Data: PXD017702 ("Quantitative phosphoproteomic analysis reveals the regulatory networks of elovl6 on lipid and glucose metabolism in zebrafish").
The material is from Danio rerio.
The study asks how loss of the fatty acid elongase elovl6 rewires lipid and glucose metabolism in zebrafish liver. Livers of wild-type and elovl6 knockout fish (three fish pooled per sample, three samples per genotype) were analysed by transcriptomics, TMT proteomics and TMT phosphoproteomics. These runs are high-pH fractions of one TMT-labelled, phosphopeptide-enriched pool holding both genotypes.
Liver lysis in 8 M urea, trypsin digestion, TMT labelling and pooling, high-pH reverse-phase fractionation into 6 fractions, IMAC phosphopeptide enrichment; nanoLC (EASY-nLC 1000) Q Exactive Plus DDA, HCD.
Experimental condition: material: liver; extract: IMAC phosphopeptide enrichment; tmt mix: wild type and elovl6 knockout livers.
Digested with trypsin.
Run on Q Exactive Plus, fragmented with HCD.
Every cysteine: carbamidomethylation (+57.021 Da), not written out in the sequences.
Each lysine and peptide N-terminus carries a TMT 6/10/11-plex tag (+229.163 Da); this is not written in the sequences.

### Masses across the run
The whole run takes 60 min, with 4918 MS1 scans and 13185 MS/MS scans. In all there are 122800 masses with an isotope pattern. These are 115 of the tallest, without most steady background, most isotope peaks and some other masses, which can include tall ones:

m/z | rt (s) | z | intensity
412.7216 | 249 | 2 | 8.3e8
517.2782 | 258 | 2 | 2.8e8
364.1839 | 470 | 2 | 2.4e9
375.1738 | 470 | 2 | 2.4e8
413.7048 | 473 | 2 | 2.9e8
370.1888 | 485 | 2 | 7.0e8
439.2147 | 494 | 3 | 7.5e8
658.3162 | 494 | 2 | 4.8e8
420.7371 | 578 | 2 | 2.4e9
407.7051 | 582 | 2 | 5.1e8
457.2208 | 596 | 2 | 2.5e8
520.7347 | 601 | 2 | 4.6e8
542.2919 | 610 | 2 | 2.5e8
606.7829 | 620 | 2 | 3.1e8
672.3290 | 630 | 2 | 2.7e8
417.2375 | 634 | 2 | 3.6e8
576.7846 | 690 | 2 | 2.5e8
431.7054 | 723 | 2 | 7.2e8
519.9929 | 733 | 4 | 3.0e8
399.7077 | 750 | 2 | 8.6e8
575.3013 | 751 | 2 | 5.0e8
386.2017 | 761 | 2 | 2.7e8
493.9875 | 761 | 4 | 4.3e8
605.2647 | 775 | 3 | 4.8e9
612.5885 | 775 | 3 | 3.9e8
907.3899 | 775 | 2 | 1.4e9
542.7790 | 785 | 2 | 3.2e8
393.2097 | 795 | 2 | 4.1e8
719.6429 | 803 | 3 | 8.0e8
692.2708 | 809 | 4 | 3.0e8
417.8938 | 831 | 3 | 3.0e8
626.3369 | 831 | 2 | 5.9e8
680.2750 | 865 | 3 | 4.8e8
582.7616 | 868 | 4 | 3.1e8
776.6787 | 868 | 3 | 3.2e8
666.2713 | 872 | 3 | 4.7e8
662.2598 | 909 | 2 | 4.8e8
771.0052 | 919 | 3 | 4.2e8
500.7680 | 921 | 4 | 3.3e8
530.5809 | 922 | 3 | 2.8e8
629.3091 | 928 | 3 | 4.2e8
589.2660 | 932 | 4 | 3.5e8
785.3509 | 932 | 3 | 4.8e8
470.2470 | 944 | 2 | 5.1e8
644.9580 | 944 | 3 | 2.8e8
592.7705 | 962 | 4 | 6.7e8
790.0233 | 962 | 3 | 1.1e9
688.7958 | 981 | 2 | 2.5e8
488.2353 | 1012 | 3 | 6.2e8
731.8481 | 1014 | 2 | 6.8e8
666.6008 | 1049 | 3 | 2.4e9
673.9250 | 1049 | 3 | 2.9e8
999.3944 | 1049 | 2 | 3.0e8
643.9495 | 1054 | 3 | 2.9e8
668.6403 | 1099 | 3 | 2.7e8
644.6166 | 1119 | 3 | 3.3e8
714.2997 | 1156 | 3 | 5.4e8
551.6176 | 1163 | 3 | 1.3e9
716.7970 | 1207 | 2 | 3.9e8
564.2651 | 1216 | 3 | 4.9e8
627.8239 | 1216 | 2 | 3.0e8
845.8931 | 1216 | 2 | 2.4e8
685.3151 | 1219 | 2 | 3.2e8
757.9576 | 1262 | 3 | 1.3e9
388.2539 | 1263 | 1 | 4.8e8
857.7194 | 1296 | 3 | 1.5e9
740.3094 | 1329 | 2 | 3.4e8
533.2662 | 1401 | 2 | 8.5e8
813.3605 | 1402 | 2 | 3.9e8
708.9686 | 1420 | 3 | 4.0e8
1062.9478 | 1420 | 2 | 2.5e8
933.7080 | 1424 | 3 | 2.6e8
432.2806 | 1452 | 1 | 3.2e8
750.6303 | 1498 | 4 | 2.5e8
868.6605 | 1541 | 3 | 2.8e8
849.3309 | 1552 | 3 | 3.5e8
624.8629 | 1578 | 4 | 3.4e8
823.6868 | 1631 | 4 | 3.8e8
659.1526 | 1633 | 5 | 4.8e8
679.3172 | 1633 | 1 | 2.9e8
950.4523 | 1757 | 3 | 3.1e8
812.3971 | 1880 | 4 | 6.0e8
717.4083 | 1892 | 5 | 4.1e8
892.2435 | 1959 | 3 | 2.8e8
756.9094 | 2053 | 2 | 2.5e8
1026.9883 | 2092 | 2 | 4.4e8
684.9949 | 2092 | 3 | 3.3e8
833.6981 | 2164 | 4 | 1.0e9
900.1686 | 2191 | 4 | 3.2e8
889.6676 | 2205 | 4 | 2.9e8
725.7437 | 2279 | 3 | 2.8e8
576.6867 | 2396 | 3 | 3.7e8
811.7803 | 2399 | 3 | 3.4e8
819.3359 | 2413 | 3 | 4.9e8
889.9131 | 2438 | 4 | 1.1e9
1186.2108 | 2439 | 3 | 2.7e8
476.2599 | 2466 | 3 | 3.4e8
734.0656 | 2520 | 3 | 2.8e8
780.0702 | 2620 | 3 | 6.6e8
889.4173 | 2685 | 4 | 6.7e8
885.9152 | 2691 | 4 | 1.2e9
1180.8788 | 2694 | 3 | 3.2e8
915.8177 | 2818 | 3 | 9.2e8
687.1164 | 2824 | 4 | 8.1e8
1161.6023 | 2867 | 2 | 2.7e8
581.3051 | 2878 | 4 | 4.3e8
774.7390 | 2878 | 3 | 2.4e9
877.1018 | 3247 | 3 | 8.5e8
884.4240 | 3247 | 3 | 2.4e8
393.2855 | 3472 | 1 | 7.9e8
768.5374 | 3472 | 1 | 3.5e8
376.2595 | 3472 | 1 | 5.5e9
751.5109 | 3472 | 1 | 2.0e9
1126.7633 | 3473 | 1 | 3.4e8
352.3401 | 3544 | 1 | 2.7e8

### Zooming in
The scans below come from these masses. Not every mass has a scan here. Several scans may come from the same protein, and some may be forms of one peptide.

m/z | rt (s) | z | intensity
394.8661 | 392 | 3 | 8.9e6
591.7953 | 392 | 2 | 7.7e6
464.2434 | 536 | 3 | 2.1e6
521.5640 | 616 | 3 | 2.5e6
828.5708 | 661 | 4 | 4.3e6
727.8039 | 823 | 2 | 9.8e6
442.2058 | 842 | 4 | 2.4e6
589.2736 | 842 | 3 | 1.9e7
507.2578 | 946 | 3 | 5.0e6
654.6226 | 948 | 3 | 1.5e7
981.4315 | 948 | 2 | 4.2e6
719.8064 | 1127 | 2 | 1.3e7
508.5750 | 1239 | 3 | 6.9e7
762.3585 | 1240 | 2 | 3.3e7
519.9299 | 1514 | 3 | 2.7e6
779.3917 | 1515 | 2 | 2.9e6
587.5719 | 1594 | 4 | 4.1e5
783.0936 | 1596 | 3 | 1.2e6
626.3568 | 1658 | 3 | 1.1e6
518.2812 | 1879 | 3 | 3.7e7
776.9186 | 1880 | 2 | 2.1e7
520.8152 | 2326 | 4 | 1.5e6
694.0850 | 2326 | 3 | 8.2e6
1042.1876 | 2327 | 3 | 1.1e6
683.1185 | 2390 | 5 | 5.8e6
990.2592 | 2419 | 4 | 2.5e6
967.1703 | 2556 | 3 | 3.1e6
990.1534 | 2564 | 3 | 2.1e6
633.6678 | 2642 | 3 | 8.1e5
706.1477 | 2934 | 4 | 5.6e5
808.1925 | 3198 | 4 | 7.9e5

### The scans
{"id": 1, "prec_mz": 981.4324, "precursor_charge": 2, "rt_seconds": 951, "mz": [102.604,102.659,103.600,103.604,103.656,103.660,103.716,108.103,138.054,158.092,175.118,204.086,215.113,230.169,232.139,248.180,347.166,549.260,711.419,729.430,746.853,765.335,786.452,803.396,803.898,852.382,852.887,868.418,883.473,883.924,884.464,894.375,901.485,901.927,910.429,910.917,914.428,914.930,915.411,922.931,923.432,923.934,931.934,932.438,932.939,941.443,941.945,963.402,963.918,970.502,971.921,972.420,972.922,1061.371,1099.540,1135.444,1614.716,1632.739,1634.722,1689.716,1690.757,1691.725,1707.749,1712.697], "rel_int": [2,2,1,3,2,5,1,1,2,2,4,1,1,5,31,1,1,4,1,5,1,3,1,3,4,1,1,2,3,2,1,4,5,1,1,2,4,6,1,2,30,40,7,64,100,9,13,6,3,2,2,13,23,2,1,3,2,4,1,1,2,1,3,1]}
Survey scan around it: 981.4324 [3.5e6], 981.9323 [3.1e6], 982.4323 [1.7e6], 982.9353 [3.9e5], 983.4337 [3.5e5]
Identified fragments:
| m/z | ion |
|---|---|
| 158.09 | y1-NH3+ |
| 175.12 | y1+ |
| 230.17 | tag ion |
| 711.42 | y7-H2O+ |
| 729.43 | y7+ |
| 765.34 | b4+ |
| 786.45 | y8+ |
| 883.47 | y9-H2O+ |
| 884.46 | y9-NH3+ |
| 901.49 | y9+ |
| 932.44 | precursor-H3PO4++ |
| 932.94 | precursor-H3PO4++ isotope |
| 963.40 | b6-H3PO4+ |
| 972.42 | precursor-H2O++ |
| 972.92 | precursor-NH3++ |
| 1061.37 | b6+ |
| 1099.54 | y11-H3PO4+ |
| 1135.44 | b8-H3PO4+ |
Hits: {"DWM(+15.99)SS(+79.97)EDGGTVLSPR": "80%", "DWM(+15.99)S(+79.97)SEDGGTVLSPR": "5%"}
Source protein: Membrane-associated guanylate kinase, WW and PDZ domain-containing protein 3 isoform X1 (magixb, A0AB32TV85)

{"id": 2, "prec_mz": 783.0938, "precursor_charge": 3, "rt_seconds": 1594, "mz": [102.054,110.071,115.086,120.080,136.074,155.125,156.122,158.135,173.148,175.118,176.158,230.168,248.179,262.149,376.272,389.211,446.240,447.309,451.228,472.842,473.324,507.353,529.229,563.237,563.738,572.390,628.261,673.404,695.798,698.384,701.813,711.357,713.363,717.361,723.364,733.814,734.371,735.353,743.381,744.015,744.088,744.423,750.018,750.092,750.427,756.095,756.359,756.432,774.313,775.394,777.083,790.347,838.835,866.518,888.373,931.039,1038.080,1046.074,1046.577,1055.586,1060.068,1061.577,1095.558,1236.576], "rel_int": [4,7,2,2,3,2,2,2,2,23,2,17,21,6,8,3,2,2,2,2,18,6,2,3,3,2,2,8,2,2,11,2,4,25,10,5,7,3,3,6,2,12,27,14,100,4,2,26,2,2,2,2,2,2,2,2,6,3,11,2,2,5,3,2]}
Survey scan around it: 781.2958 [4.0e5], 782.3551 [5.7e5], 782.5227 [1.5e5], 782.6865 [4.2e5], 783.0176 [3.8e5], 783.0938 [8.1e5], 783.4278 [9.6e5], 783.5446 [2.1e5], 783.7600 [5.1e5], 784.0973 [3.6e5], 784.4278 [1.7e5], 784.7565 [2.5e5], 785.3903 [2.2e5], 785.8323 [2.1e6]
Identified fragments:
| m/z | ion |
|---|---|
| 102.05 | E immonium |
| 175.12 | y1+ |
| 230.17 | tag ion |
| 389.21 | y3+ |
| 472.84 | b2++ |
| 507.35 | b3-H3PO4++ |
| 750.43 | precursor-H3PO4+++ |
| 775.39 | y7+ |
| 777.08 | precursor-H2O+++ |
| 866.52 | b10-H3PO4++ |
| 931.04 | b11-H3PO4++ |
| 1038.08 | b13-H3PO4++ |
| 1236.58 | y11+ |
Hits: {"KKS(+79.97)TCSLSVAEVDR": "85%"}
Source protein: Colorectal mutant cancer protein isoform X1 (mcc, A0A8M9PZA7)

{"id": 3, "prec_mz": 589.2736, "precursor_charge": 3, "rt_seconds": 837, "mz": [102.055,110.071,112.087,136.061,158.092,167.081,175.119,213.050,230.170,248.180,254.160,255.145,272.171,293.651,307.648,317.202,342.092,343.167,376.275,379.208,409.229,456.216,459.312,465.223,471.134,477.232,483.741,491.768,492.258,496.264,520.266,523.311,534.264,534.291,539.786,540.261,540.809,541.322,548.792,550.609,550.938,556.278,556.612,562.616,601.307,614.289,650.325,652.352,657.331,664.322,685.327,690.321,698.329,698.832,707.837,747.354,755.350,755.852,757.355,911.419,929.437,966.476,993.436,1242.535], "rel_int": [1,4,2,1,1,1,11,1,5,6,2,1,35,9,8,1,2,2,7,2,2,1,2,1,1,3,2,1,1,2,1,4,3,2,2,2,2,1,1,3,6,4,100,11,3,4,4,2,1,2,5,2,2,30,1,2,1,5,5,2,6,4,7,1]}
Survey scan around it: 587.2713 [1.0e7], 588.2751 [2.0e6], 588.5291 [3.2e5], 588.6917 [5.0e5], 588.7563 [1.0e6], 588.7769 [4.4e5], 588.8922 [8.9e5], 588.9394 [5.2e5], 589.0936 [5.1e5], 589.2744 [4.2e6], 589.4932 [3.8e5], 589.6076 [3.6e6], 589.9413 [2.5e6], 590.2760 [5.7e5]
Identified fragments:
| m/z | ion |
|---|---|
| 102.06 | E immonium |
| 110.07 | H immonium |
| 112.09 | R-NH3 immonium |
| 158.09 | y1-NH3+ |
| 175.12 | y1+ |
| 230.17 | tag ion |
| 254.16 | y2-H2O+ |
| 255.15 | y2-NH3+ |
| 272.17 | y2+ |
| 307.65 | b3++ |
| 317.20 | b1+ |
| 343.17 | b4++ |
| 379.21 | y6-H3PO4++ |
| 456.22 | b6++ |
| 477.23 | b2+ |
| 492.26 | y8-H3PO4++ |
| 534.26 | b7++ |
| 556.61 | precursor-H3PO4+++ |
| 601.31 | y5-H3PO4+ |
| 614.29 | b3+ |
| 657.33 | a4+ |
| 664.32 | b9++ |
| 685.33 | b4+ |
| 698.83 | b10-H3PO4++ |
| 747.35 | b11-H3PO4++ |
| 911.42 | b6+ |
Hits: {"SCHAPERPYS(+79.97)PR": "99%"}
Source protein: Meiosis regulator and mRNA stability factor 1 isoform X1 (marf1, A0AC58JSS4)

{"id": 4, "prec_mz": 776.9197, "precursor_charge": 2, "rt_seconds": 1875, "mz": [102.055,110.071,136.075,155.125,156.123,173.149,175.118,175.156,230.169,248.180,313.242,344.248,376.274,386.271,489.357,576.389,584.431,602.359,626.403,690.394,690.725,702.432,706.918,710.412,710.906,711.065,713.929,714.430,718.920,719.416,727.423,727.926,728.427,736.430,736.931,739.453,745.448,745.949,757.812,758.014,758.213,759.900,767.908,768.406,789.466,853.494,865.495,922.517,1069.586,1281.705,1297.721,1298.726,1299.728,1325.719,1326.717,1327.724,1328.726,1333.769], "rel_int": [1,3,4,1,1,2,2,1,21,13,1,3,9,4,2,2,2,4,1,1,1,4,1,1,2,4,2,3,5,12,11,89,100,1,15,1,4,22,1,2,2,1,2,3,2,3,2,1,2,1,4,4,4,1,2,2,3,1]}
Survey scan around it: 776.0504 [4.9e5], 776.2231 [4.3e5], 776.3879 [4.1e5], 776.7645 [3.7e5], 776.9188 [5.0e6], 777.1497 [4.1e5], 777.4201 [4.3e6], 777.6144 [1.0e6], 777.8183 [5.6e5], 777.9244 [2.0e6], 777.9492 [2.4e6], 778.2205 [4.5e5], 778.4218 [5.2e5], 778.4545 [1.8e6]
Identified fragments:
| m/z | ion |
|---|---|
| 136.08 | Y immonium |
| 230.17 | tag ion |
| 376.27 | y1+ |
| 386.27 | b1+ |
| 489.36 | y2+ |
| 576.39 | y3+ |
| 602.36 | b3-H3PO4+ |
| 727.93 | precursor-H3PO4++ |
| 728.43 | precursor-H3PO4++ isotope |
| 739.45 | y4+ |
| 767.91 | precursor-H2O++ |
| 768.41 | precursor-NH3++ |
| 853.49 | y5+ |
| 922.52 | y6-H3PO4+ |
| 1069.59 | y7-H3PO4+ |
Hits: {"RFS(+79.97)NYSLK": "99%"}
Source protein: Rho guanine nucleotide exchange factor 5 isoform X1 (arhgef15b, A0A8M3BE83)

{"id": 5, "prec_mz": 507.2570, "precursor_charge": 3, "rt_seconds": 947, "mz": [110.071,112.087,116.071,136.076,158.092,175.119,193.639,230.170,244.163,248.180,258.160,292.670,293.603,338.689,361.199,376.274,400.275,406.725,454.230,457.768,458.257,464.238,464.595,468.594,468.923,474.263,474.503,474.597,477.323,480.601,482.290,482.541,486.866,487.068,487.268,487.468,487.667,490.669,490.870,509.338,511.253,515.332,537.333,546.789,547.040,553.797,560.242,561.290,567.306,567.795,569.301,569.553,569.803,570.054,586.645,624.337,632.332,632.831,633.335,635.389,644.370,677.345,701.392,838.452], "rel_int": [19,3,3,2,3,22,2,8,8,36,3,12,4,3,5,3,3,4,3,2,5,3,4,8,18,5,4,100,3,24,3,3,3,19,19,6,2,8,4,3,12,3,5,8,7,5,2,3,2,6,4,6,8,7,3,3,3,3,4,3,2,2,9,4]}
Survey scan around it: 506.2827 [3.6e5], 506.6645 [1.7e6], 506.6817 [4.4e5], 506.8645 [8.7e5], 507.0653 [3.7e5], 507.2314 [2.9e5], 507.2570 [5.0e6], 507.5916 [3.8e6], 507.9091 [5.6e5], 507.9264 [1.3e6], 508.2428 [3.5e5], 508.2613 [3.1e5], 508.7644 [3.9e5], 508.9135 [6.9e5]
Identified fragments:
| m/z | ion |
|---|---|
| 110.07 | H immonium |
| 112.09 | R-NH3 immonium |
| 158.09 | y1-NH3+ |
| 175.12 | y1+ |
| 193.64 | b1++ |
| 230.17 | tag ion |
| 258.16 | b2++ |
| 292.67 | b3-H3PO4++ |
| 361.20 | b4-H3PO4++ |
| 454.23 | b6-H3PO4++ |
| 474.60 | precursor-H3PO4+++ |
| 511.25 | b7-H3PO4++ |
| 515.33 | y4+ |
| 560.24 | b7++ |
| 567.80 | b8-H3PO4++ |
| 624.34 | b9-H3PO4++ |
| 644.37 | y5+ |
| 701.39 | y6+ |
| 838.45 | y7+ |
Hits: {"RES(+79.97)HGENLLR": "99%"}
Source protein: Rab5 GDP/GTP exchange factor isoform X1 (rabgef1, A0A8M3AWV2)

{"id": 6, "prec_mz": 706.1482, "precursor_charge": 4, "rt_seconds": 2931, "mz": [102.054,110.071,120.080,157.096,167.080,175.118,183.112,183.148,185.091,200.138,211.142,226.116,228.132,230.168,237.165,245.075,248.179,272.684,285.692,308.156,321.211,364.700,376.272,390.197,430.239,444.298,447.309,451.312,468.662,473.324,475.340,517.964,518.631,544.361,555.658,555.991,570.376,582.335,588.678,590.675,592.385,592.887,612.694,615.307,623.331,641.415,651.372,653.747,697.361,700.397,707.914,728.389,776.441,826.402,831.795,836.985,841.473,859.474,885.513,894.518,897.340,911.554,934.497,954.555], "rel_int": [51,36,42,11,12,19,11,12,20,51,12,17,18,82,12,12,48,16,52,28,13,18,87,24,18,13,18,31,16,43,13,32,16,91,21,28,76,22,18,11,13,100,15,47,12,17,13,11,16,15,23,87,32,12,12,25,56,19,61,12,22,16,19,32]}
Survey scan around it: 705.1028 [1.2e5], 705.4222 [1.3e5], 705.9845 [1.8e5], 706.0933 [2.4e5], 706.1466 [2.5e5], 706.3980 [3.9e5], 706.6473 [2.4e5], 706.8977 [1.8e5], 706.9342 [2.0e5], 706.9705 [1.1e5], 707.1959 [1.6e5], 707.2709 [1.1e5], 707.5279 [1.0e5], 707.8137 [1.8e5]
Identified fragments:
| m/z | ion |
|---|---|
| 230.17 | tag ion |
| 237.17 | y2++ |
| 285.69 | y3++ |
| 376.27 | y1+ |
| 390.20 | b1+ |
| 473.32 | y2+ |
| 570.38 | y3+ |
| 615.31 | b3+ |
| 623.33 | y15+++ |
| 700.40 | a4+ |
| 728.39 | b4+ |
| 836.99 | b13++ |
| 841.47 | b5+ |
| 885.51 | y15-H3PO4++ |
| 894.52 | y6-NH3+ |
| 911.55 | y6+ |
| 934.50 | y15++ |
| 954.56 | b6+ |
Hits: {"CPQIILPPSLARPAS(+79.97)PLMPPK": "80%", "CPQIILPPS(+79.97)LARPASPLMPPK": "15%"}
Source protein: Rho guanine nucleotide exchange factor 5 isoform X1 (arhgef15b, A0A8M3BE83)

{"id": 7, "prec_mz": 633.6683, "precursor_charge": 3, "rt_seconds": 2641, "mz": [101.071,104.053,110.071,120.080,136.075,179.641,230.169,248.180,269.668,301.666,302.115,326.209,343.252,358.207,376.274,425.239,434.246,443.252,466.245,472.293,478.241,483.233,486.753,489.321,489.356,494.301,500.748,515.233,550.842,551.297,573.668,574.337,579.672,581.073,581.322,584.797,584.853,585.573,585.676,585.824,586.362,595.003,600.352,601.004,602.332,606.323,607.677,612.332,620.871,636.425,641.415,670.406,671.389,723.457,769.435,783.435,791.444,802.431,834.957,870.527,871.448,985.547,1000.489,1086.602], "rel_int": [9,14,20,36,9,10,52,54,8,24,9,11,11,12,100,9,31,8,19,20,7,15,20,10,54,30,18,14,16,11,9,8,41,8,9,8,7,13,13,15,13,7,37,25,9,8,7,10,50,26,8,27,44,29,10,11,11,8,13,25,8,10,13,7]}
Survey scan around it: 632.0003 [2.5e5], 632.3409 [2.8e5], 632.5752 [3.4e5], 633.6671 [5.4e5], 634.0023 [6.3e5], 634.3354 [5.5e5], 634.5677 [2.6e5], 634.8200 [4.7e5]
Identified fragments:
| m/z | ion |
|---|---|
| 104.05 | M immonium |
| 120.08 | F immonium |
| 230.17 | tag ion |
| 301.67 | b3-H3PO4++ |
| 358.21 | b4-H3PO4++ |
| 376.27 | y1+ |
| 466.25 | b6-H3PO4++ |
| 489.36 | y2+ |
| 515.23 | b6++ |
| 600.35 | y8++ |
| 601.00 | precursor-H3PO4+++ |
| 602.33 | b3-H3PO4+ |
| 612.33 | precursor-CH4SO+++ |
| 636.43 | y3+ |
| 723.46 | y4+ |
| 870.53 | y5+ |
| 985.55 | y6+ |
| 1086.60 | y7+ |
Hits: {"RM(+15.99)S(+79.97)LTDFSFIK": "99%"}
Source protein: Protein kinase C (prkcea, E7F368)

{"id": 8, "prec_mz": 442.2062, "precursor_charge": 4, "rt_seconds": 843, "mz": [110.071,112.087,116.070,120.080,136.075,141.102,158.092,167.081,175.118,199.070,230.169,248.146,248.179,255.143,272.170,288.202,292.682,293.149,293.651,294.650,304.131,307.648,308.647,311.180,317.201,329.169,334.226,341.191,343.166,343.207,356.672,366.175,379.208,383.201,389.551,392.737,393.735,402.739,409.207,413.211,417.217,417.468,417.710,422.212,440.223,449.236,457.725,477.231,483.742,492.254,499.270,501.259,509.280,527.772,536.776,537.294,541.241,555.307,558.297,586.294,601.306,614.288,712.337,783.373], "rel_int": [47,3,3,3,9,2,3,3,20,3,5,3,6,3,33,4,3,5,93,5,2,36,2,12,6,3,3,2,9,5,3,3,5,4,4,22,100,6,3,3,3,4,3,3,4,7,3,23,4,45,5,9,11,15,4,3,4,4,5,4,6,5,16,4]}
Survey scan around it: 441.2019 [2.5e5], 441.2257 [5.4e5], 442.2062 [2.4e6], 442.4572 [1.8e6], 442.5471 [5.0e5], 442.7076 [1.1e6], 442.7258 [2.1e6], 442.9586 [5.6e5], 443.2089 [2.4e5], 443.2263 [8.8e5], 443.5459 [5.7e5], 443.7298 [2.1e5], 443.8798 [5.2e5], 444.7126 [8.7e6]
Same neutral mass as scan 3, at another charge and at about the same time. The peaks in common include that scan's b1+, b2+, b3+, b3++, b4++, y1+ and y2+.
Identified fragments:
| m/z | ion |
|---|---|
| 110.07 | H immonium |
| 112.09 | R-NH3 immonium |
| 136.08 | Y immonium |
| 158.09 | y1-NH3+ |
| 175.12 | y1+ |
| 230.17 | tag ion |
| 255.14 | y2-NH3+ |
| 272.17 | y2+ |
| 307.65 | b3++ |
| 317.20 | b1+ |
| 341.19 | y3-H3PO4+ |
| 343.17 | b4++ |
| 379.21 | y6-H3PO4++ |
| 383.20 | internal-PER |
| 417.71 | precursor-H3PO4++++ |
| 449.24 | a2+ |
| 477.23 | b2+ |
| 492.25 | y8-H3PO4++ |
| 527.77 | y9-H3PO4++ |
| 541.24 | y8++ |
| 586.29 | a3+ |
| 601.31 | y5-H3PO4+ |
| 614.29 | b3+ |
Hits: {"SCHAPERPYS(+79.97)PR": "99%"}
Source protein: Meiosis regulator and mRNA stability factor 1 isoform X1 (marf1, A0AC58JSS4)

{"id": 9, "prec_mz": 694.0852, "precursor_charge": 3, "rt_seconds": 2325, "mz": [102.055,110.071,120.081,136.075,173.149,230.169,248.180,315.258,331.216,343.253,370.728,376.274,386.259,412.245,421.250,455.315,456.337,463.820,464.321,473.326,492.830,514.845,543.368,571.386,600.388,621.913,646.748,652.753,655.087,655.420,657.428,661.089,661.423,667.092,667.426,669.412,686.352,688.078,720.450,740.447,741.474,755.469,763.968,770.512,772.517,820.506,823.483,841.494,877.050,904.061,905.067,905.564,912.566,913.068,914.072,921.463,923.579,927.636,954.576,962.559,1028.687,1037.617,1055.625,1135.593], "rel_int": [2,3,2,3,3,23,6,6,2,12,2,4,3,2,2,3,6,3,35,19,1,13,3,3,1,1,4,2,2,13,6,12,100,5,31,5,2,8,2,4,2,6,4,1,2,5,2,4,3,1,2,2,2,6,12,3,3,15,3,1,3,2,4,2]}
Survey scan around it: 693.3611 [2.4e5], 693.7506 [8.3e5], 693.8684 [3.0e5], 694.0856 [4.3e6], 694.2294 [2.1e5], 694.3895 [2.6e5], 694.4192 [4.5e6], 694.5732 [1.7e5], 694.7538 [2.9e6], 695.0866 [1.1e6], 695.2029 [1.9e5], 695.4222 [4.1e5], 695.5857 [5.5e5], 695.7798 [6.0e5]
Identified fragments:
| m/z | ion |
|---|---|
| 230.17 | tag ion |
| 315.26 | a1+ |
| 343.25 | b1+ |
| 376.27 | y1+ |
| 455.32 | y2-H2O+ |
| 456.34 | b2+ |
| 464.32 | y4++ |
| 473.33 | y2+ |
| 514.85 | y5++ |
| 543.37 | b3+ |
| 571.39 | y6++ |
| 600.39 | b4+ |
| 621.91 | y7++ |
| 657.43 | y8++ |
| 661.42 | precursor-H3PO4+++ |
| 669.41 | b5-H3PO4+ |
| 688.08 | precursor-H2O+++ |
| 720.45 | y10-H3PO4++ |
| 740.45 | b6-H3PO4+ |
| 755.47 | b11-H3PO4++ |
| 763.97 | y11-H3PO4++ |
| 820.51 | y12-H3PO4++ |
| 841.49 | b7-H3PO4+ |
| 921.46 | b7-H2O+ |
| 927.64 | y4+ |
| 954.58 | b8-H3PO4+ |
| 1028.69 | y5+ |
| 1055.63 | b9-H3PO4+ |
| 1135.59 | b9-H2O+ |
Hits: {"ILSGS(+79.97)ATLTPKPK": "99%"}
Source protein: Transmembrane and coiled-coil domain family 3 (tmcc3, Q5RH38)

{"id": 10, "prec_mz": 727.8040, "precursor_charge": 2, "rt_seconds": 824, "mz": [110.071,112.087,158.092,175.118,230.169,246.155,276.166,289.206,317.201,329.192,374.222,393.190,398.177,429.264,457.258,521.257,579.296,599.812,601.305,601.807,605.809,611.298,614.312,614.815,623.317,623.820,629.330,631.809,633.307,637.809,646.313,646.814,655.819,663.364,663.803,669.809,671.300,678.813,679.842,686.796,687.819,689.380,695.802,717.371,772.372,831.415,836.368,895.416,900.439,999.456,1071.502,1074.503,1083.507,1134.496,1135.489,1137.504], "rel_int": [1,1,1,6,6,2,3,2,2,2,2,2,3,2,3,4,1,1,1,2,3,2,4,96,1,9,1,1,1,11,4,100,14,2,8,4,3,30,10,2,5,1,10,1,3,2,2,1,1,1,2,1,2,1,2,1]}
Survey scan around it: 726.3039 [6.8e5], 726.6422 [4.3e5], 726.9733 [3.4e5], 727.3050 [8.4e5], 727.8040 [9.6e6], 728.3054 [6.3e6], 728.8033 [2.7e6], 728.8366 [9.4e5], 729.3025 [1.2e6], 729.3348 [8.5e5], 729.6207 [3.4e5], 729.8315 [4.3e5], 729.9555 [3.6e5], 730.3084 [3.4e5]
Identified fragments:
| m/z | ion |
|---|---|
| 112.09 | R-NH3 immonium |
| 158.09 | y1-NH3+ |
| 175.12 | y1+ |
| 230.17 | tag ion |
| 246.16 | y2+ |
| 289.21 | a1+ |
| 317.20 | b1+ |
| 329.19 | y3-CH4SO+ |
| 374.22 | b2+ |
| 393.19 | y3+ |
| 457.26 | b3-CH4SO+ |
| 521.26 | b3+ |
| 678.81 | precursor-H3PO4++ |
| 695.80 | precursor-CH4SO++ |
| 717.37 | b5-CH4SO+ |
| 831.42 | b6-CH4SO+ |
| 836.37 | y7-H3PO4+ |
| 895.42 | b6+ |
Hits: {"SGM(+15.99)PYNS(+79.97)M(+15.99)AR": "90%"}
Source protein: Junction plakoglobin a (jupa, Q9PVF7)

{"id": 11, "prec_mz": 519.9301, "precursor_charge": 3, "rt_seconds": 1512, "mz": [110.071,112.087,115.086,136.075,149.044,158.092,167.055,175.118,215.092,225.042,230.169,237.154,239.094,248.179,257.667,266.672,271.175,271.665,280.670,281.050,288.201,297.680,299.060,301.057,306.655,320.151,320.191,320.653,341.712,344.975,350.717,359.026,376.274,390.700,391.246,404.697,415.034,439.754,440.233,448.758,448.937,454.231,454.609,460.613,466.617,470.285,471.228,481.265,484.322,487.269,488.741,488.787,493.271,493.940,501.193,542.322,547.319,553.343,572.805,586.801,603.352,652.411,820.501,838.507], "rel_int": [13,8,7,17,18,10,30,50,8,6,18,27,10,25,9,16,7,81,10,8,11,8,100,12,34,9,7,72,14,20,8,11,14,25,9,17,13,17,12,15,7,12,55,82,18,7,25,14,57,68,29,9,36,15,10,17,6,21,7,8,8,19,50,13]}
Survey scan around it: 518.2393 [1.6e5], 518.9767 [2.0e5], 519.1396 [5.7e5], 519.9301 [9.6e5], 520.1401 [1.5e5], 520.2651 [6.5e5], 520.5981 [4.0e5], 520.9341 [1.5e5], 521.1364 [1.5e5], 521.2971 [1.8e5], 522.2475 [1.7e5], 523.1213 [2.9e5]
Identified fragments:
| m/z | ion |
|---|---|
| 112.09 | R-NH3 immonium |
| 158.09 | y1-NH3+ |
| 175.12 | y1+ |
| 230.17 | tag ion |
| 237.15 | b2++ |
| 271.18 | y2-NH3+ |
| 271.67 | b3-H3PO4++ |
| 288.20 | y2+ |
| 320.19 | b4-H3PO4++ |
| 320.65 | b3++ |
| 404.70 | b5++ |
| 454.23 | b6++ |
| 484.32 | y4+ |
| 487.27 | precursor-H3PO4+++ |
| 488.74 | b7-H3PO4++ |
| 542.32 | b3-H3PO4+ |
| 553.34 | y5-H3PO4+ |
| 586.80 | b9-H3PO4++ |
| 652.41 | y6-H3PO4+ |
| 820.50 | y8-H3PO4+ |
Hits: {"SRS(+79.97)PAVS(+79.97)PVLR": "98%"}
Source protein: Nuclear protein MDM1 (mdm1, Q5RHU7)

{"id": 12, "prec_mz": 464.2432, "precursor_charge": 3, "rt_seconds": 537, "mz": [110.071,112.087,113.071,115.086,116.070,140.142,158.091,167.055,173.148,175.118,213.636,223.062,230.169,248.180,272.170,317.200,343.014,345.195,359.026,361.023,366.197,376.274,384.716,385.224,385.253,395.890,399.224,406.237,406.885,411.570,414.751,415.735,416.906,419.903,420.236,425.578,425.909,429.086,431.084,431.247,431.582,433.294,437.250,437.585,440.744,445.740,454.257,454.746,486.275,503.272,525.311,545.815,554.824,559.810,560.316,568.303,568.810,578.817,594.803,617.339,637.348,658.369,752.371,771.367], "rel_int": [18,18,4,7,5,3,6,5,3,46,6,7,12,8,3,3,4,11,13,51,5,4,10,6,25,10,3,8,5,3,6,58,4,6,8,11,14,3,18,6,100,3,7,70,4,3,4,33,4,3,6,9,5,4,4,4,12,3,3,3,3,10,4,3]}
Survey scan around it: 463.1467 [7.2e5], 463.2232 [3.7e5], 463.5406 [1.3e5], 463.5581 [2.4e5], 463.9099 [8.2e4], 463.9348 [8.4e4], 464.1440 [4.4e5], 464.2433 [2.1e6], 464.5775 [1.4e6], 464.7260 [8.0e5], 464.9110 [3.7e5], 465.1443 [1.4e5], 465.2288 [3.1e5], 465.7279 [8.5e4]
Identified fragments:
| m/z | ion |
|---|---|
| 110.07 | H immonium |
| 112.09 | R-NH3 immonium |
| 158.09 | y1-NH3+ |
| 175.12 | y1+ |
| 230.17 | tag ion |
| 317.20 | b1+ |
| 384.72 | b5++ |
| 385.25 | y3+ |
| 420.24 | b6++ |
| 431.58 | precursor-H3PO4+++ |
| 454.26 | b2+ |
| 454.75 | b7-H3PO4++ |
| 503.27 | b8-H3PO4++ |
| 525.31 | y5-H3PO4+ |
| 559.81 | b9-H3PO4++ |
| 560.32 | b9-H3PO4++ isotope |
Hits: {"SHTGRAS(+79.97)PIR": "99%"}
Source protein: Snf2-related CREBBP activator protein (srcap, E7FAZ7)

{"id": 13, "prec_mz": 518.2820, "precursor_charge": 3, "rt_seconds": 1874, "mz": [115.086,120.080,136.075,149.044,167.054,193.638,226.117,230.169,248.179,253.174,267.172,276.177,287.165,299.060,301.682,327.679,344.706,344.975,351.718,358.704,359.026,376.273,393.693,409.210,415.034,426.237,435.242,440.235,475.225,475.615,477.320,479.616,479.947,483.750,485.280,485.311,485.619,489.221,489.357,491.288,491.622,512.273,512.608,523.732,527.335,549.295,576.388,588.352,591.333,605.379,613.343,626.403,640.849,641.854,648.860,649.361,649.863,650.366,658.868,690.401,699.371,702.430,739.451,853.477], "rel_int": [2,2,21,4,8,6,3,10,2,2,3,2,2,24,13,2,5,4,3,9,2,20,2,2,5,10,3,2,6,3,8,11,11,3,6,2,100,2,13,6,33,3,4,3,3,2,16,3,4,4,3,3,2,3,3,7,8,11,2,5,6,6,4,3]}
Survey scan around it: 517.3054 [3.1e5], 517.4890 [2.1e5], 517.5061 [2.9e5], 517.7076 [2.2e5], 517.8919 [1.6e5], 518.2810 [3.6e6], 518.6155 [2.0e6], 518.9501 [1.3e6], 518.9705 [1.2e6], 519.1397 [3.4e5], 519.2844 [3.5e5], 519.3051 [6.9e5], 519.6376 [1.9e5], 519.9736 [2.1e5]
The same neutral mass as scan 4, in a different charge state and at about the same time. Shared peaks include scan 4's y1+, y2+, y3+ and y4+.
Identified fragments:
| m/z | ion |
|---|---|
| 120.08 | F immonium |
| 136.08 | Y immonium |
| 193.64 | b1++ |
| 230.17 | tag ion |
| 267.17 | b2++ |
| 301.68 | b3-H3PO4++ |
| 358.70 | b4-H3PO4++ |
| 376.27 | y1+ |
| 440.24 | b5-H3PO4++ |
| 483.75 | b6-H3PO4++ |
| 485.62 | precursor-H3PO4+++ |
| 489.22 | b5++ |
| 489.36 | y2+ |
| 512.27 | precursor-H2O+++ |
| 512.61 | precursor-NH3+++ |
| 523.73 | b6-H2O++ |
| 576.39 | y3+ |
| 739.45 | y4+ |
Hits: {"RFS(+79.97)NYSLK": "99%"}
Source protein: Rho guanine nucleotide exchange factor 5 isoform X1 (arhgef15b, A0A8M3BE83)

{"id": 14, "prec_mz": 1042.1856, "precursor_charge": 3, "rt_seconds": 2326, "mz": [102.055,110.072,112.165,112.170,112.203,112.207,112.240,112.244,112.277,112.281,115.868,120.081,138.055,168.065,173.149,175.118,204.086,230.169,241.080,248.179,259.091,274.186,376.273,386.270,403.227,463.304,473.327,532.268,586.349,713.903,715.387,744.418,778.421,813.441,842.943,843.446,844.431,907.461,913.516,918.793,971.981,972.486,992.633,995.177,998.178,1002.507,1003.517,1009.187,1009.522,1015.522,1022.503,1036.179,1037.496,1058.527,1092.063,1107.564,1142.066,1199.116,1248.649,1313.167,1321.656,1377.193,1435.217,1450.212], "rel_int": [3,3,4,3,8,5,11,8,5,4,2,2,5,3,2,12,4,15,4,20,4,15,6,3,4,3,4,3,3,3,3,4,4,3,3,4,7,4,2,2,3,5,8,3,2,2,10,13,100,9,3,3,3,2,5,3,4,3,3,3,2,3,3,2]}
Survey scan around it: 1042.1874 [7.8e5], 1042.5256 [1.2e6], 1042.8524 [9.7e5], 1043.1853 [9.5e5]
Identified fragments:
| m/z | ion |
|---|---|
| 102.06 | E immonium |
| 175.12 | y1+ |
| 230.17 | tag ion |
| 241.08 | internal-EE-H2O |
| 259.09 | internal-EE |
| 274.19 | y2+ |
| 386.27 | b1+ |
| 403.23 | y3+ |
| 532.27 | y4+ |
| 586.35 | b3+ |
| 713.90 | b8++ |
| 715.39 | b4+ |
| 744.42 | y6+ |
| 778.42 | b9++ |
| 813.44 | y7-H3PO4+ |
| 842.94 | b10++ |
| 843.45 | b10++ isotope |
| 844.43 | b5+ |
| 907.46 | b11++ |
| 971.98 | b12++ |
| 972.49 | b12++ isotope |
| 1009.52 | precursor-H3PO4+++ |
| 1022.50 | b13++ |
| 1036.18 | precursor-H2O+++ |
| 1092.06 | y17-H3PO4++ |
| 1107.56 | b15++ |
| 1142.07 | b16-H3PO4++ |
| 1377.19 | b20-H3PO4++ |
Hits: {"RAEEEPKQEEEETAVS(+79.97)LVEEVR": "98%"}
Source protein: Nucleolar protein 58 (nop58, Q6P6X6)

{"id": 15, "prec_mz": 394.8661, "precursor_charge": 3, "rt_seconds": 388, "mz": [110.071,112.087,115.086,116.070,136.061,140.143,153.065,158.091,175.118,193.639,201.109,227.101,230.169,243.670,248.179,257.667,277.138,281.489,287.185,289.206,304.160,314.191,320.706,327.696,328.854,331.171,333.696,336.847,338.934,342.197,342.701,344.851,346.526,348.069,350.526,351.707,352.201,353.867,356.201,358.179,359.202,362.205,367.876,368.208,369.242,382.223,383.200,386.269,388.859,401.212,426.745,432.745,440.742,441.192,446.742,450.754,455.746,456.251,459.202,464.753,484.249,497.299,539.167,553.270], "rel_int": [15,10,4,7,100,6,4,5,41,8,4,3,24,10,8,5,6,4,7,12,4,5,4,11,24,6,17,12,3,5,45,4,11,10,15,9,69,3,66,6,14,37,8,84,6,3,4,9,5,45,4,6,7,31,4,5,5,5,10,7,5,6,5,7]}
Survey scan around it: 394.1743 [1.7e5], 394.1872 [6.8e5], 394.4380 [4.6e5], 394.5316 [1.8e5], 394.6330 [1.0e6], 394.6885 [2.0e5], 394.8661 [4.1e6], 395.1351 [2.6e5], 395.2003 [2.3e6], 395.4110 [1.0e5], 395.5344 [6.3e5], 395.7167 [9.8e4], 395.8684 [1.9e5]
Identified fragments:
| m/z | ion |
|---|---|
| 112.09 | R-NH3 immonium |
| 158.09 | y1-NH3+ |
| 175.12 | y1+ |
| 193.64 | b1++ |
| 201.11 | y3++ |
| 230.17 | tag ion |
| 257.67 | b2++ |
| 304.16 | y2+ |
| 342.70 | b4-H3PO4++ |
| 362.21 | precursor-H3PO4+++ |
| 383.20 | y3-H2O+ |
| 386.27 | b1+ |
| 388.86 | precursor-H2O+++ |
| 401.21 | y3+ |
| 455.75 | b6-H3PO4++ |
| 456.25 | b6-H3PO4++ isotope |
| 484.25 | y4-H3PO4+ |
| 497.30 | b2-NH3+ |
Hits: {"RQST(+79.97)PER": "95%"}
Source protein: Mitogen-activated protein kinase kinase kinase kinase (map4k5, A0A8M9Q9K2)

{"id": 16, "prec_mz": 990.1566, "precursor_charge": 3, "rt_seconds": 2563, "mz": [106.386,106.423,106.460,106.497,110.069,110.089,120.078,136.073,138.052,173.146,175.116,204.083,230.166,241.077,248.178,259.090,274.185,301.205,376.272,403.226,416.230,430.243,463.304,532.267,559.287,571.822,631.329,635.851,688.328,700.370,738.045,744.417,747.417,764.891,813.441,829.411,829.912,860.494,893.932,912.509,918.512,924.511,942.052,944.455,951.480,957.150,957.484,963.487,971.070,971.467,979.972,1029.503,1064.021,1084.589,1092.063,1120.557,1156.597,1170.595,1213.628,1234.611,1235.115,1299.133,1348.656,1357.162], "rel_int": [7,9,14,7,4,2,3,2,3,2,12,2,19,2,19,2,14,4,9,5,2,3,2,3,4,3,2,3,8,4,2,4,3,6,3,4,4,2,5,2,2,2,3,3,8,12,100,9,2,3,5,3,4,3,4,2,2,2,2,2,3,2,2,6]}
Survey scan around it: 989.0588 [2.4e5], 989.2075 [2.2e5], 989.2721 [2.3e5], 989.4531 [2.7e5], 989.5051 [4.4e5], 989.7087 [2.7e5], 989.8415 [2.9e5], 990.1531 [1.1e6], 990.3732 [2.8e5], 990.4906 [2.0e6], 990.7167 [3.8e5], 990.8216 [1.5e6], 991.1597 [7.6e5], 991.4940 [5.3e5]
Compared with scan 14, this peptide measures about 156.09 Da lighter. Recurring here: scan 14's y1+, y2+, y3+, y4+ and y6+. Shifted by that mass, divided by the ion's charge: scan 14's b4+ to 559.29 (b3+ here), b5+ to 688.33 (b4+ here), b8++ to 635.85 (b7++ here), b9++ to 700.37 (b8++ here), b10++ to 764.89 (b9++ here).
Identified fragments:
| m/z | ion |
|---|---|
| 175.12 | y1+ |
| 230.17 | tag ion |
| 241.08 | internal-EE-H2O |
| 259.09 | internal-EE |
| 274.19 | y2+ |
| 301.21 | b1+ |
| 403.23 | y3+ |
| 430.24 | b2+ |
| 532.27 | y4+ |
| 559.29 | b3+ |
| 571.82 | b6++ |
| 631.33 | y5+ |
| 635.85 | b7++ |
| 688.33 | b4+ |
| 700.37 | b8++ |
| 744.42 | y6+ |
| 764.89 | b9++ |
| 813.44 | y7-H3PO4+ |
| 829.41 | b10++ |
| 829.91 | b10++ isotope |
| 893.93 | b11++ |
| 912.51 | y8-H3PO4+ |
| 944.46 | b12++ |
| 957.48 | precursor-H3PO4+++ |
| 971.47 | b13-NH3++ |
| 979.97 | b13++ |
| 1029.50 | b14++ |
| 1064.02 | b15-H3PO4++ |
| 1084.59 | y10-H3PO4+ |
| 1092.06 | y17-H3PO4++ |
| 1120.56 | b16-H3PO4++ |
| 1213.63 | y11-H3PO4+ |
| 1234.61 | b18-H3PO4++ |
| 1235.12 | b18-H3PO4++ isotope |
| 1299.13 | b19-H3PO4++ |
| 1348.66 | b20-H3PO4++ |
Hits: {"AEEEPKQEEEETAVS(+79.97)LVEEVR": "99%"}
Source protein: Nucleolar protein 58 (nop58, Q6P6X6)

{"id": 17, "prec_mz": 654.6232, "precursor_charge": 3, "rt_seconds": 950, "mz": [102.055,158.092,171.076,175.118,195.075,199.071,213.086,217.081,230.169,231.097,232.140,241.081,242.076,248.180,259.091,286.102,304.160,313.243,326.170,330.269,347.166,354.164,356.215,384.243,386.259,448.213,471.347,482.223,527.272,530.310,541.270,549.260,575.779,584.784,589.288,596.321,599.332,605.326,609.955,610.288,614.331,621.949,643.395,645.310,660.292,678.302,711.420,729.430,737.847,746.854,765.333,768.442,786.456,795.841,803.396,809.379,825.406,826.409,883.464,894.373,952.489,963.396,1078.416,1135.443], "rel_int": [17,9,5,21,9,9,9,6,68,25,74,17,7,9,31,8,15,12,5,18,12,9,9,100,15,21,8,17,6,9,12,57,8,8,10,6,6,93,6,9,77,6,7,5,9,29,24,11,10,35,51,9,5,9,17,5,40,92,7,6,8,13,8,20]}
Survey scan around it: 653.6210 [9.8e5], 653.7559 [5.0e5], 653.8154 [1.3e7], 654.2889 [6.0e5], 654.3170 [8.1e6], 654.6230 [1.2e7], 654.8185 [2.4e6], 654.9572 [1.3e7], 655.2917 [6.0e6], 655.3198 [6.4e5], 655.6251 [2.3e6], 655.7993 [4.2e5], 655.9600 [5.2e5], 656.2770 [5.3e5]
Identified fragments:
| m/z | ion |
|---|---|
| 102.06 | E immonium |
| 158.09 | y1-NH3+ |
| 175.12 | y1+ |
| 230.17 | tag ion |
| 621.95 | precursor-H3PO4+++ |
| 660.29 | b3-H2O+ |
| 678.30 | b3+ |
| 765.33 | b4+ |
| 809.38 | y7+ |
| 963.40 | b6-H2O+ |
| 1078.42 | b7-H2O+ |
| 1135.44 | b8-H2O+ |
Hits: {"DWM(+15.99)SSEDGGTVLS(+79.97)PR": "55%", "DWM(+15.99)SS(+79.97)EDGGTVLSPR": "25%", "DWM(+15.99)S(+79.97)SEDGGTVLSPR": "10%", "DWM(+15.99)SSEDGGT(+79.97)VLSPR": "10%"}
Source protein: Membrane-associated guanylate kinase, WW and PDZ domain-containing protein 3 isoform X1 (magixb, A0AB32TV85)

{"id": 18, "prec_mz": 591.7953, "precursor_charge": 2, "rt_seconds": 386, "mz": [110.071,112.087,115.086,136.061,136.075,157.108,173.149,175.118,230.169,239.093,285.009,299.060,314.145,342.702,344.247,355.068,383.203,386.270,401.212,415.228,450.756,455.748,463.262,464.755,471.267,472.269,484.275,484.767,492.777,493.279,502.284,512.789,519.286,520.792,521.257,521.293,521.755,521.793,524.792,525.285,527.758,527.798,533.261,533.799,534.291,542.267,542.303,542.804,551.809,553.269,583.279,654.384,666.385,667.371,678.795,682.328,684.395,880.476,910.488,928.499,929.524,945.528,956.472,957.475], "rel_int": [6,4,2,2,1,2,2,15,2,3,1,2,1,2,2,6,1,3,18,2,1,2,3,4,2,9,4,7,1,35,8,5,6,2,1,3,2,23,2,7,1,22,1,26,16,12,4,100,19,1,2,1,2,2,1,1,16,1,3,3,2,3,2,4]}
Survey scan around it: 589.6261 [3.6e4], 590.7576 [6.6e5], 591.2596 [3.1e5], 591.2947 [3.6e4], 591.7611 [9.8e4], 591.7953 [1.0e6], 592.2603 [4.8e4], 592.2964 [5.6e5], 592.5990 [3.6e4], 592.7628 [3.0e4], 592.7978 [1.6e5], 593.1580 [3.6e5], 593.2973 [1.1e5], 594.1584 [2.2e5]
The same neutral mass as scan 15, at another charge and at about the same time. The peaks in common include scan 15's b1+, y1+ and y3+.
Identified fragments:
| m/z | ion |
|---|---|
| 112.09 | R-NH3 immonium |
| 157.11 | y1-H2O+ |
| 175.12 | y1+ |
| 230.17 | tag ion |
| 342.70 | b4-H3PO4++ |
| 383.20 | y3-H2O+ |
| 386.27 | b1+ |
| 401.21 | y3+ |
| 455.75 | b6-H3PO4++ |
| 542.80 | precursor-H3PO4++ |
| 583.28 | precursor-NH3++ |
| 684.40 | b4-H3PO4+ |
| 910.49 | b6-H3PO4+ |
Hits: {"RQST(+79.97)PER": "75%", "RQS(+79.97)TPER": "10%"}
Source protein: Mitogen-activated protein kinase kinase kinase kinase (map4k5, A0A8M9Q9K2), if the peptide is right

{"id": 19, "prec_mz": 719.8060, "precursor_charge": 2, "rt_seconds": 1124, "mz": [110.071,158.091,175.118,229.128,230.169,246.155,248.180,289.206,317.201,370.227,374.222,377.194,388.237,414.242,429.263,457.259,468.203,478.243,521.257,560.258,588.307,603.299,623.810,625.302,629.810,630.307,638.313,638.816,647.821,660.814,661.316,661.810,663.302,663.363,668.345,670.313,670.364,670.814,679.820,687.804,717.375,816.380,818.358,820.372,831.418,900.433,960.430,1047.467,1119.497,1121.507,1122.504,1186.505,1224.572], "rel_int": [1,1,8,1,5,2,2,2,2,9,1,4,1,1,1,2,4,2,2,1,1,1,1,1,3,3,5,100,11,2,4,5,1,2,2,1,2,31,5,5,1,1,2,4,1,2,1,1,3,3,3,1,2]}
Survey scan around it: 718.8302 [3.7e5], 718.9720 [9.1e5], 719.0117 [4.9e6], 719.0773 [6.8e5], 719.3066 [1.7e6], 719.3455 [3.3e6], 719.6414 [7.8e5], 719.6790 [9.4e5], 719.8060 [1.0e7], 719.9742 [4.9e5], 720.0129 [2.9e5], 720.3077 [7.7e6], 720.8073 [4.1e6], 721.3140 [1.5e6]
Compared with scan 10, the neutral mass is about 16.00 Da lighter. Shared peaks include that scan's b1+, b2+, b3+, y1+ and y2+. Moved by the same mass: that scan's y3+ to 377.19.
Identified fragments:
| m/z | ion |
|---|---|
| 158.09 | y1-NH3+ |
| 175.12 | y1+ |
| 229.13 | y2-NH3+ |
| 230.17 | tag ion |
| 246.16 | y2+ |
| 289.21 | a1+ |
| 317.20 | b1+ |
| 374.22 | b2+ |
| 377.19 | y3+ |
| 457.26 | b3-CH4SO+ |
| 521.26 | b3+ |
| 560.26 | y5-H3PO4+ |
| 670.81 | precursor-H3PO4++ |
| 687.80 | precursor-CH4SO++ |
| 717.38 | b5-CH4SO+ |
| 820.37 | y7-H3PO4+ |
| 831.42 | b6-CH4SO+ |
Hits: {"SGM(+15.99)PYNS(+79.97)MAR": "98%"}
Source protein: Junction plakoglobin a (jupa, Q9PVF7)

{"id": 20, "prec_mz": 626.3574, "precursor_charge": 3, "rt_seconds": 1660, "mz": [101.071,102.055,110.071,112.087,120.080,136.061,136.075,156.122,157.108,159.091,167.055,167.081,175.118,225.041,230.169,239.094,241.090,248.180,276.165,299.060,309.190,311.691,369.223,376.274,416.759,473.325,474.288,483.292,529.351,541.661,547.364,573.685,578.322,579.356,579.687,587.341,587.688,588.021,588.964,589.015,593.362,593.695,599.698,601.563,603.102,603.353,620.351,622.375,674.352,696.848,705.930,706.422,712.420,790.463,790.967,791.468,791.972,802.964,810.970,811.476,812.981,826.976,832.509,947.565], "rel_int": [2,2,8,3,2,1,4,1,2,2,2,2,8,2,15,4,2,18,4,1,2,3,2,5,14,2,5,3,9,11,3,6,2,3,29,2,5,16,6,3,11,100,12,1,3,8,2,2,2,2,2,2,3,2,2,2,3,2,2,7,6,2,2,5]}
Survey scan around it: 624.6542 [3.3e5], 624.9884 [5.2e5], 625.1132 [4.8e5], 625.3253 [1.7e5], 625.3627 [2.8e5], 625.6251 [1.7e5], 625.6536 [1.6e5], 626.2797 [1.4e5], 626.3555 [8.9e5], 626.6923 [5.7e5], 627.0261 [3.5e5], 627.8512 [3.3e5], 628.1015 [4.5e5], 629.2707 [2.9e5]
Identified fragments:
| m/z | ion |
|---|---|
| 112.09 | R-NH3 immonium |
| 120.08 | F immonium |
| 157.11 | y1-H2O+ |
| 175.12 | y1+ |
| 230.17 | tag ion |
| 311.69 | y5++ |
| 369.22 | y3+ |
| 416.76 | y7++ |
| 474.29 | b5-H3PO4++ |
| 579.36 | b7-H3PO4++ |
| 593.70 | precursor-H3PO4+++ |
| 620.35 | precursor-H2O+++ |
| 622.38 | y5+ |
| 705.93 | b9-H3PO4++ |
| 832.51 | y7+ |
| 947.57 | b5-H3PO4+ |
Hits: {"SFKGS(+79.97)PLPRPPR": "80%", "S(+79.97)FKGSPLPRPPR": "10%"}
Source protein: Nuclear protein MDM1 (mdm1, Q5RHU7)

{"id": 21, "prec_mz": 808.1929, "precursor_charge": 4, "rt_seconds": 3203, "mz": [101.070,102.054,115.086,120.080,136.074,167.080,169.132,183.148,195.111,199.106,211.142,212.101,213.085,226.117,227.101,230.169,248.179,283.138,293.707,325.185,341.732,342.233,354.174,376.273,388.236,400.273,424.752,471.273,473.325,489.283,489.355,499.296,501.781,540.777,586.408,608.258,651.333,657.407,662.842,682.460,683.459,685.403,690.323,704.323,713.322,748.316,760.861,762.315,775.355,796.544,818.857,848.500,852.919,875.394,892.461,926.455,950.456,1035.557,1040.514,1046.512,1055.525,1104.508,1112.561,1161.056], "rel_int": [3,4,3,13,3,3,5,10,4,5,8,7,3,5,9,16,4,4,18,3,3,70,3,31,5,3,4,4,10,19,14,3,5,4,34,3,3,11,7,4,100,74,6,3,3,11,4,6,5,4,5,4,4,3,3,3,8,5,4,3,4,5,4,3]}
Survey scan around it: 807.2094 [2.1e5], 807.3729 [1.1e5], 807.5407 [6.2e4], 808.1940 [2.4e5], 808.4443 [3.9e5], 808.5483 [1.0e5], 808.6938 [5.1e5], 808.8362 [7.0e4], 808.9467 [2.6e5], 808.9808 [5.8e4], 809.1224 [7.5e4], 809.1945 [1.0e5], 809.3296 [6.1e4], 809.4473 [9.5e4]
Identified fragments:
| m/z | ion |
|---|---|
| 136.07 | Y immonium |
| 183.15 | internal-PI-CO |
| 195.11 | internal-PP |
| 199.11 | internal-TP |
| 211.14 | internal-PI |
| 230.17 | tag ion |
| 293.71 | y3++ |
| 342.23 | y4++ |
| 376.27 | y1+ |
| 388.24 | b2+ |
| 471.27 | b3-H2O+ |
| 489.28 | b3+ |
| 489.36 | y2+ |
| 586.41 | y3+ |
| 657.41 | a5+ |
| 683.46 | y4+ |
| 685.40 | b5+ |
| 796.54 | y5+ |
| 950.46 | b16-H3PO4++ |
| 1035.56 | b9-H3PO4+ |
| 1055.53 | b18-H3PO4++ |
| 1104.51 | b18++ |
| 1161.06 | b19++ |
Hits: {"SATPVPPSS(+79.97)PYPRPSS(+79.97)PILLLPPLK": "50%", "SATPVPPS(+79.97)SPYPRPSS(+79.97)PILLLPPLK": "20%", "SATPVPPSS(+79.97)PYPRPS(+79.97)SPILLLPPLK": "10%", "SATPVPPS(+79.97)SPYPRPS(+79.97)SPILLLPPLK": "5%"}
Source protein: SET domain-containing 1A, histone lysine methyltransferase (setd1a, E9QGQ0)

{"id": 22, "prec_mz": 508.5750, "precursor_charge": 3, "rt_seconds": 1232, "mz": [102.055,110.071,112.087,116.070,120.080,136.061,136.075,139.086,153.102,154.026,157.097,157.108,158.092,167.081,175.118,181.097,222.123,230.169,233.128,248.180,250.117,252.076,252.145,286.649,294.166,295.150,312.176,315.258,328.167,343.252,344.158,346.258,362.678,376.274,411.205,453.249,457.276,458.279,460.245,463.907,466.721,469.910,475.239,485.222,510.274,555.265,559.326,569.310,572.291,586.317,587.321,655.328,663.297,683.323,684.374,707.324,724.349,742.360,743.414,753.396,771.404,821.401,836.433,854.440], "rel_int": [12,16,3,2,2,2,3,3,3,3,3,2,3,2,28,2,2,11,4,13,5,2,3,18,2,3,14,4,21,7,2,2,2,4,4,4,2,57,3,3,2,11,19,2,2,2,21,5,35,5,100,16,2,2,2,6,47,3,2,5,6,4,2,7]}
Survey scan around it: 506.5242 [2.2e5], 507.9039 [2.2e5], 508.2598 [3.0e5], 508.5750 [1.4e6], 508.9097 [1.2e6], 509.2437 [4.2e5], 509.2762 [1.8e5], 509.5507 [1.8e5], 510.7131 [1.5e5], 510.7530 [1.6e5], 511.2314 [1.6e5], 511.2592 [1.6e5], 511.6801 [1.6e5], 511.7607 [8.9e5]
Identified fragments:
| m/z | ion |
|---|---|
| 102.06 | E immonium |
| 110.07 | H immonium |
| 112.09 | R-NH3 immonium |
| 136.08 | Y immonium |
| 157.11 | y1-H2O+ |
| 158.09 | y1-NH3+ |
| 175.12 | y1+ |
| 230.17 | tag ion |
| 286.65 | y4++ |
| 294.17 | y2-H2O+ |
| 295.15 | y2-NH3+ |
| 312.18 | y2+ |
| 315.26 | a1+ |
| 328.17 | y5-H3PO4++ |
| 343.25 | b1+ |
| 458.28 | b2+ |
| 475.24 | y3+ |
| 555.27 | y4-NH3+ |
| 559.33 | a3+ |
| 569.31 | b3-H2O+ |
| 572.29 | y4+ |
| 587.32 | b3+ |
| 655.33 | y5-H3PO4+ |
| 684.37 | b4+ |
| 742.36 | y6-H3PO4+ |
| 743.41 | a5+ |
| 753.40 | b5-H2O+ |
| 771.40 | b5+ |
| 854.44 | b6-H3PO4+ |
Hits: {"IDEPST(+79.97)PYHR": "99%"}
Source protein: Protein phosphatase 1, regulatory (inhibitor) subunit 2 (ppp1r2, Q6P0J0)

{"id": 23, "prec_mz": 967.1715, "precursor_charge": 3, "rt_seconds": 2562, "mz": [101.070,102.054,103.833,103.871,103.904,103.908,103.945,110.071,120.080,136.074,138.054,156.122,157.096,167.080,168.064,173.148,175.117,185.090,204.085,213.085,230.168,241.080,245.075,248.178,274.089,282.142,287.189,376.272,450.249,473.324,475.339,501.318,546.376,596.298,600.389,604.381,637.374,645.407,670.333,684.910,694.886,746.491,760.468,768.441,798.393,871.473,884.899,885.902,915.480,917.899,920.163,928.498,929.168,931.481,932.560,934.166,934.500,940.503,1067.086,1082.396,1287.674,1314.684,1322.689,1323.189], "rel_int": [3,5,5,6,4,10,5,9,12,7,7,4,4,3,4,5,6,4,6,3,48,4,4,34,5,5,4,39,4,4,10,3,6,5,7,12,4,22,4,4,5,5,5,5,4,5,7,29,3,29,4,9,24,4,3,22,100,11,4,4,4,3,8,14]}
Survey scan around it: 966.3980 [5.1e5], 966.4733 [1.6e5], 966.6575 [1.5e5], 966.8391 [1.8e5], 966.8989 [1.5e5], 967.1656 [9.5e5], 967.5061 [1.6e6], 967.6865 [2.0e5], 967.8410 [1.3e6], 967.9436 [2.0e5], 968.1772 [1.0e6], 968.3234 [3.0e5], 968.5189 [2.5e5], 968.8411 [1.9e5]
Identified fragments:
| m/z | ion |
|---|---|
| 102.05 | E immonium |
| 136.07 | Y immonium |
| 230.17 | tag ion |
| 287.19 | b1+ |
| 376.27 | y1+ |
| 450.25 | b2+ |
| 546.38 | y3+ |
| 645.41 | y8++ |
| 670.33 | b4+ |
| 746.49 | y5+ |
| 768.44 | y10++ |
| 798.39 | b6+ |
| 932.56 | y7+ |
| 934.50 | precursor-H3PO4+++ |
Hits: {"GYGYGAGAGTLS(+79.97)MDKGESLGIK": "50%", "GYGYGAGAGT(+79.97)LSMDKGESLGIK": "40%"}
Source protein: Cysteine and glycine-rich protein 1a isoform X1 (csrp1a, A0AC58IJ49)

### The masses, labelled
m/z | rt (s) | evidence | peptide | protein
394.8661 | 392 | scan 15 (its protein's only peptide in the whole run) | RQST(+79.97)PER | map4k5 (rests on one peptide)
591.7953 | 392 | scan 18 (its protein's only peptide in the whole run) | RQST(+79.97)PER (uncertain) | map4k5, if the peptide is right (rests on one peptide)
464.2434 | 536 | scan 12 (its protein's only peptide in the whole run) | SHTGRAS(+79.97)PIR | srcap (rests on one peptide)
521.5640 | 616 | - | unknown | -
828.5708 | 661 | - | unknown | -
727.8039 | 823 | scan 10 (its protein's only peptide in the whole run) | SGM(+15.99)PYNS(+79.97)M(+15.99)AR | jupa (rests on one peptide)
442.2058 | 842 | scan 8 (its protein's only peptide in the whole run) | SCHAPERPYS(+79.97)PR | marf1 (rests on one peptide)
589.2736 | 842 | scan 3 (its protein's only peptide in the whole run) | SCHAPERPYS(+79.97)PR | marf1 (rests on one peptide)
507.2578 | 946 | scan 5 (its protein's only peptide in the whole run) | RES(+79.97)HGENLLR | rabgef1 (rests on one peptide)
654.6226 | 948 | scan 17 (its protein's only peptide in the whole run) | DWM(+15.99)SSEDGGTVLS(+79.97)PR (site uncertain) | magixb (rests on one peptide)
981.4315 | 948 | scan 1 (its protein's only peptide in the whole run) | DWM(+15.99)SS(+79.97)EDGGTVLSPR (site uncertain) | magixb (rests on one peptide)
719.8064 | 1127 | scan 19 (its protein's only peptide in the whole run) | SGM(+15.99)PYNS(+79.97)MAR | jupa (rests on one peptide)
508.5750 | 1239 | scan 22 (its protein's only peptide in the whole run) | IDEPST(+79.97)PYHR | ppp1r2 (rests on one peptide)
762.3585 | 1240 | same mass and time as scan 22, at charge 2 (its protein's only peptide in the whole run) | IDEPST(+79.97)PYHR | ppp1r2 (rests on one peptide)
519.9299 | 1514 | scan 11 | SRS(+79.97)PAVS(+79.97)PVLR | mdm1
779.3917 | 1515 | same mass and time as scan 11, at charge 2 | SRS(+79.97)PAVS(+79.97)PVLR | mdm1
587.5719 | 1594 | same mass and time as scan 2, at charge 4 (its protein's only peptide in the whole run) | KKS(+79.97)TCSLSVAEVDR | mcc (rests on one peptide)
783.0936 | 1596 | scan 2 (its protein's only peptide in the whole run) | KKS(+79.97)TCSLSVAEVDR | mcc (rests on one peptide)
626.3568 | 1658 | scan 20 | SFKGS(+79.97)PLPRPPR (site uncertain) | mdm1
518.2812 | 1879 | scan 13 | RFS(+79.97)NYSLK | arhgef15b
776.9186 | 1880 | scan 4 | RFS(+79.97)NYSLK | arhgef15b
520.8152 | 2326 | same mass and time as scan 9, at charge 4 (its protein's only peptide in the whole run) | ILSGS(+79.97)ATLTPKPK | tmcc3 (rests on one peptide)
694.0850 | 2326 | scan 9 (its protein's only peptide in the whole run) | ILSGS(+79.97)ATLTPKPK | tmcc3 (rests on one peptide)
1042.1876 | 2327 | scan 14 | RAEEEPKQEEEETAVS(+79.97)LVEEVR | nop58
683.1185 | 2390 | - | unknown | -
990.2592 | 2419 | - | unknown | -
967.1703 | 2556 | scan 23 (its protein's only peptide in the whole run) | GYGYGAGAGTLS(+79.97)MDKGESLGIK (site uncertain) | csrp1a (rests on one peptide)
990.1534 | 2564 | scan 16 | AEEEPKQEEEETAVS(+79.97)LVEEVR | nop58
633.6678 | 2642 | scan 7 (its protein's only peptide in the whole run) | RM(+15.99)S(+79.97)LTDFSFIK | prkcea (rests on one peptide)
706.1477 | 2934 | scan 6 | CPQIILPPSLARPAS(+79.97)PLMPPK (site uncertain) | arhgef15b
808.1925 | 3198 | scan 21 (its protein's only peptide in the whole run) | SATPVPPSS(+79.97)PYPRPSS(+79.97)PILLLPPLK (site uncertain) | setd1a (rests on one peptide)

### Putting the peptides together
- Scans 4, 6 and 13: 2 peptides of Rho guanine nucleotide exchange factor 5 isoform X1 (arhgef15b, A0A8M3BE83). These scans cover residues 329-349 and 377-384 of its 937 residues.
- Scans 11 and 20: 2 peptides of Nuclear protein MDM1 (mdm1, Q5RHU7). These scans cover residues 81-91 and 209-220 of its 656 residues.
- Scans 14 and 16: 2 peptides of Nucleolar protein 58 (nop58, Q6P6X6). These scans cover residues 489-510 of its 553 residues.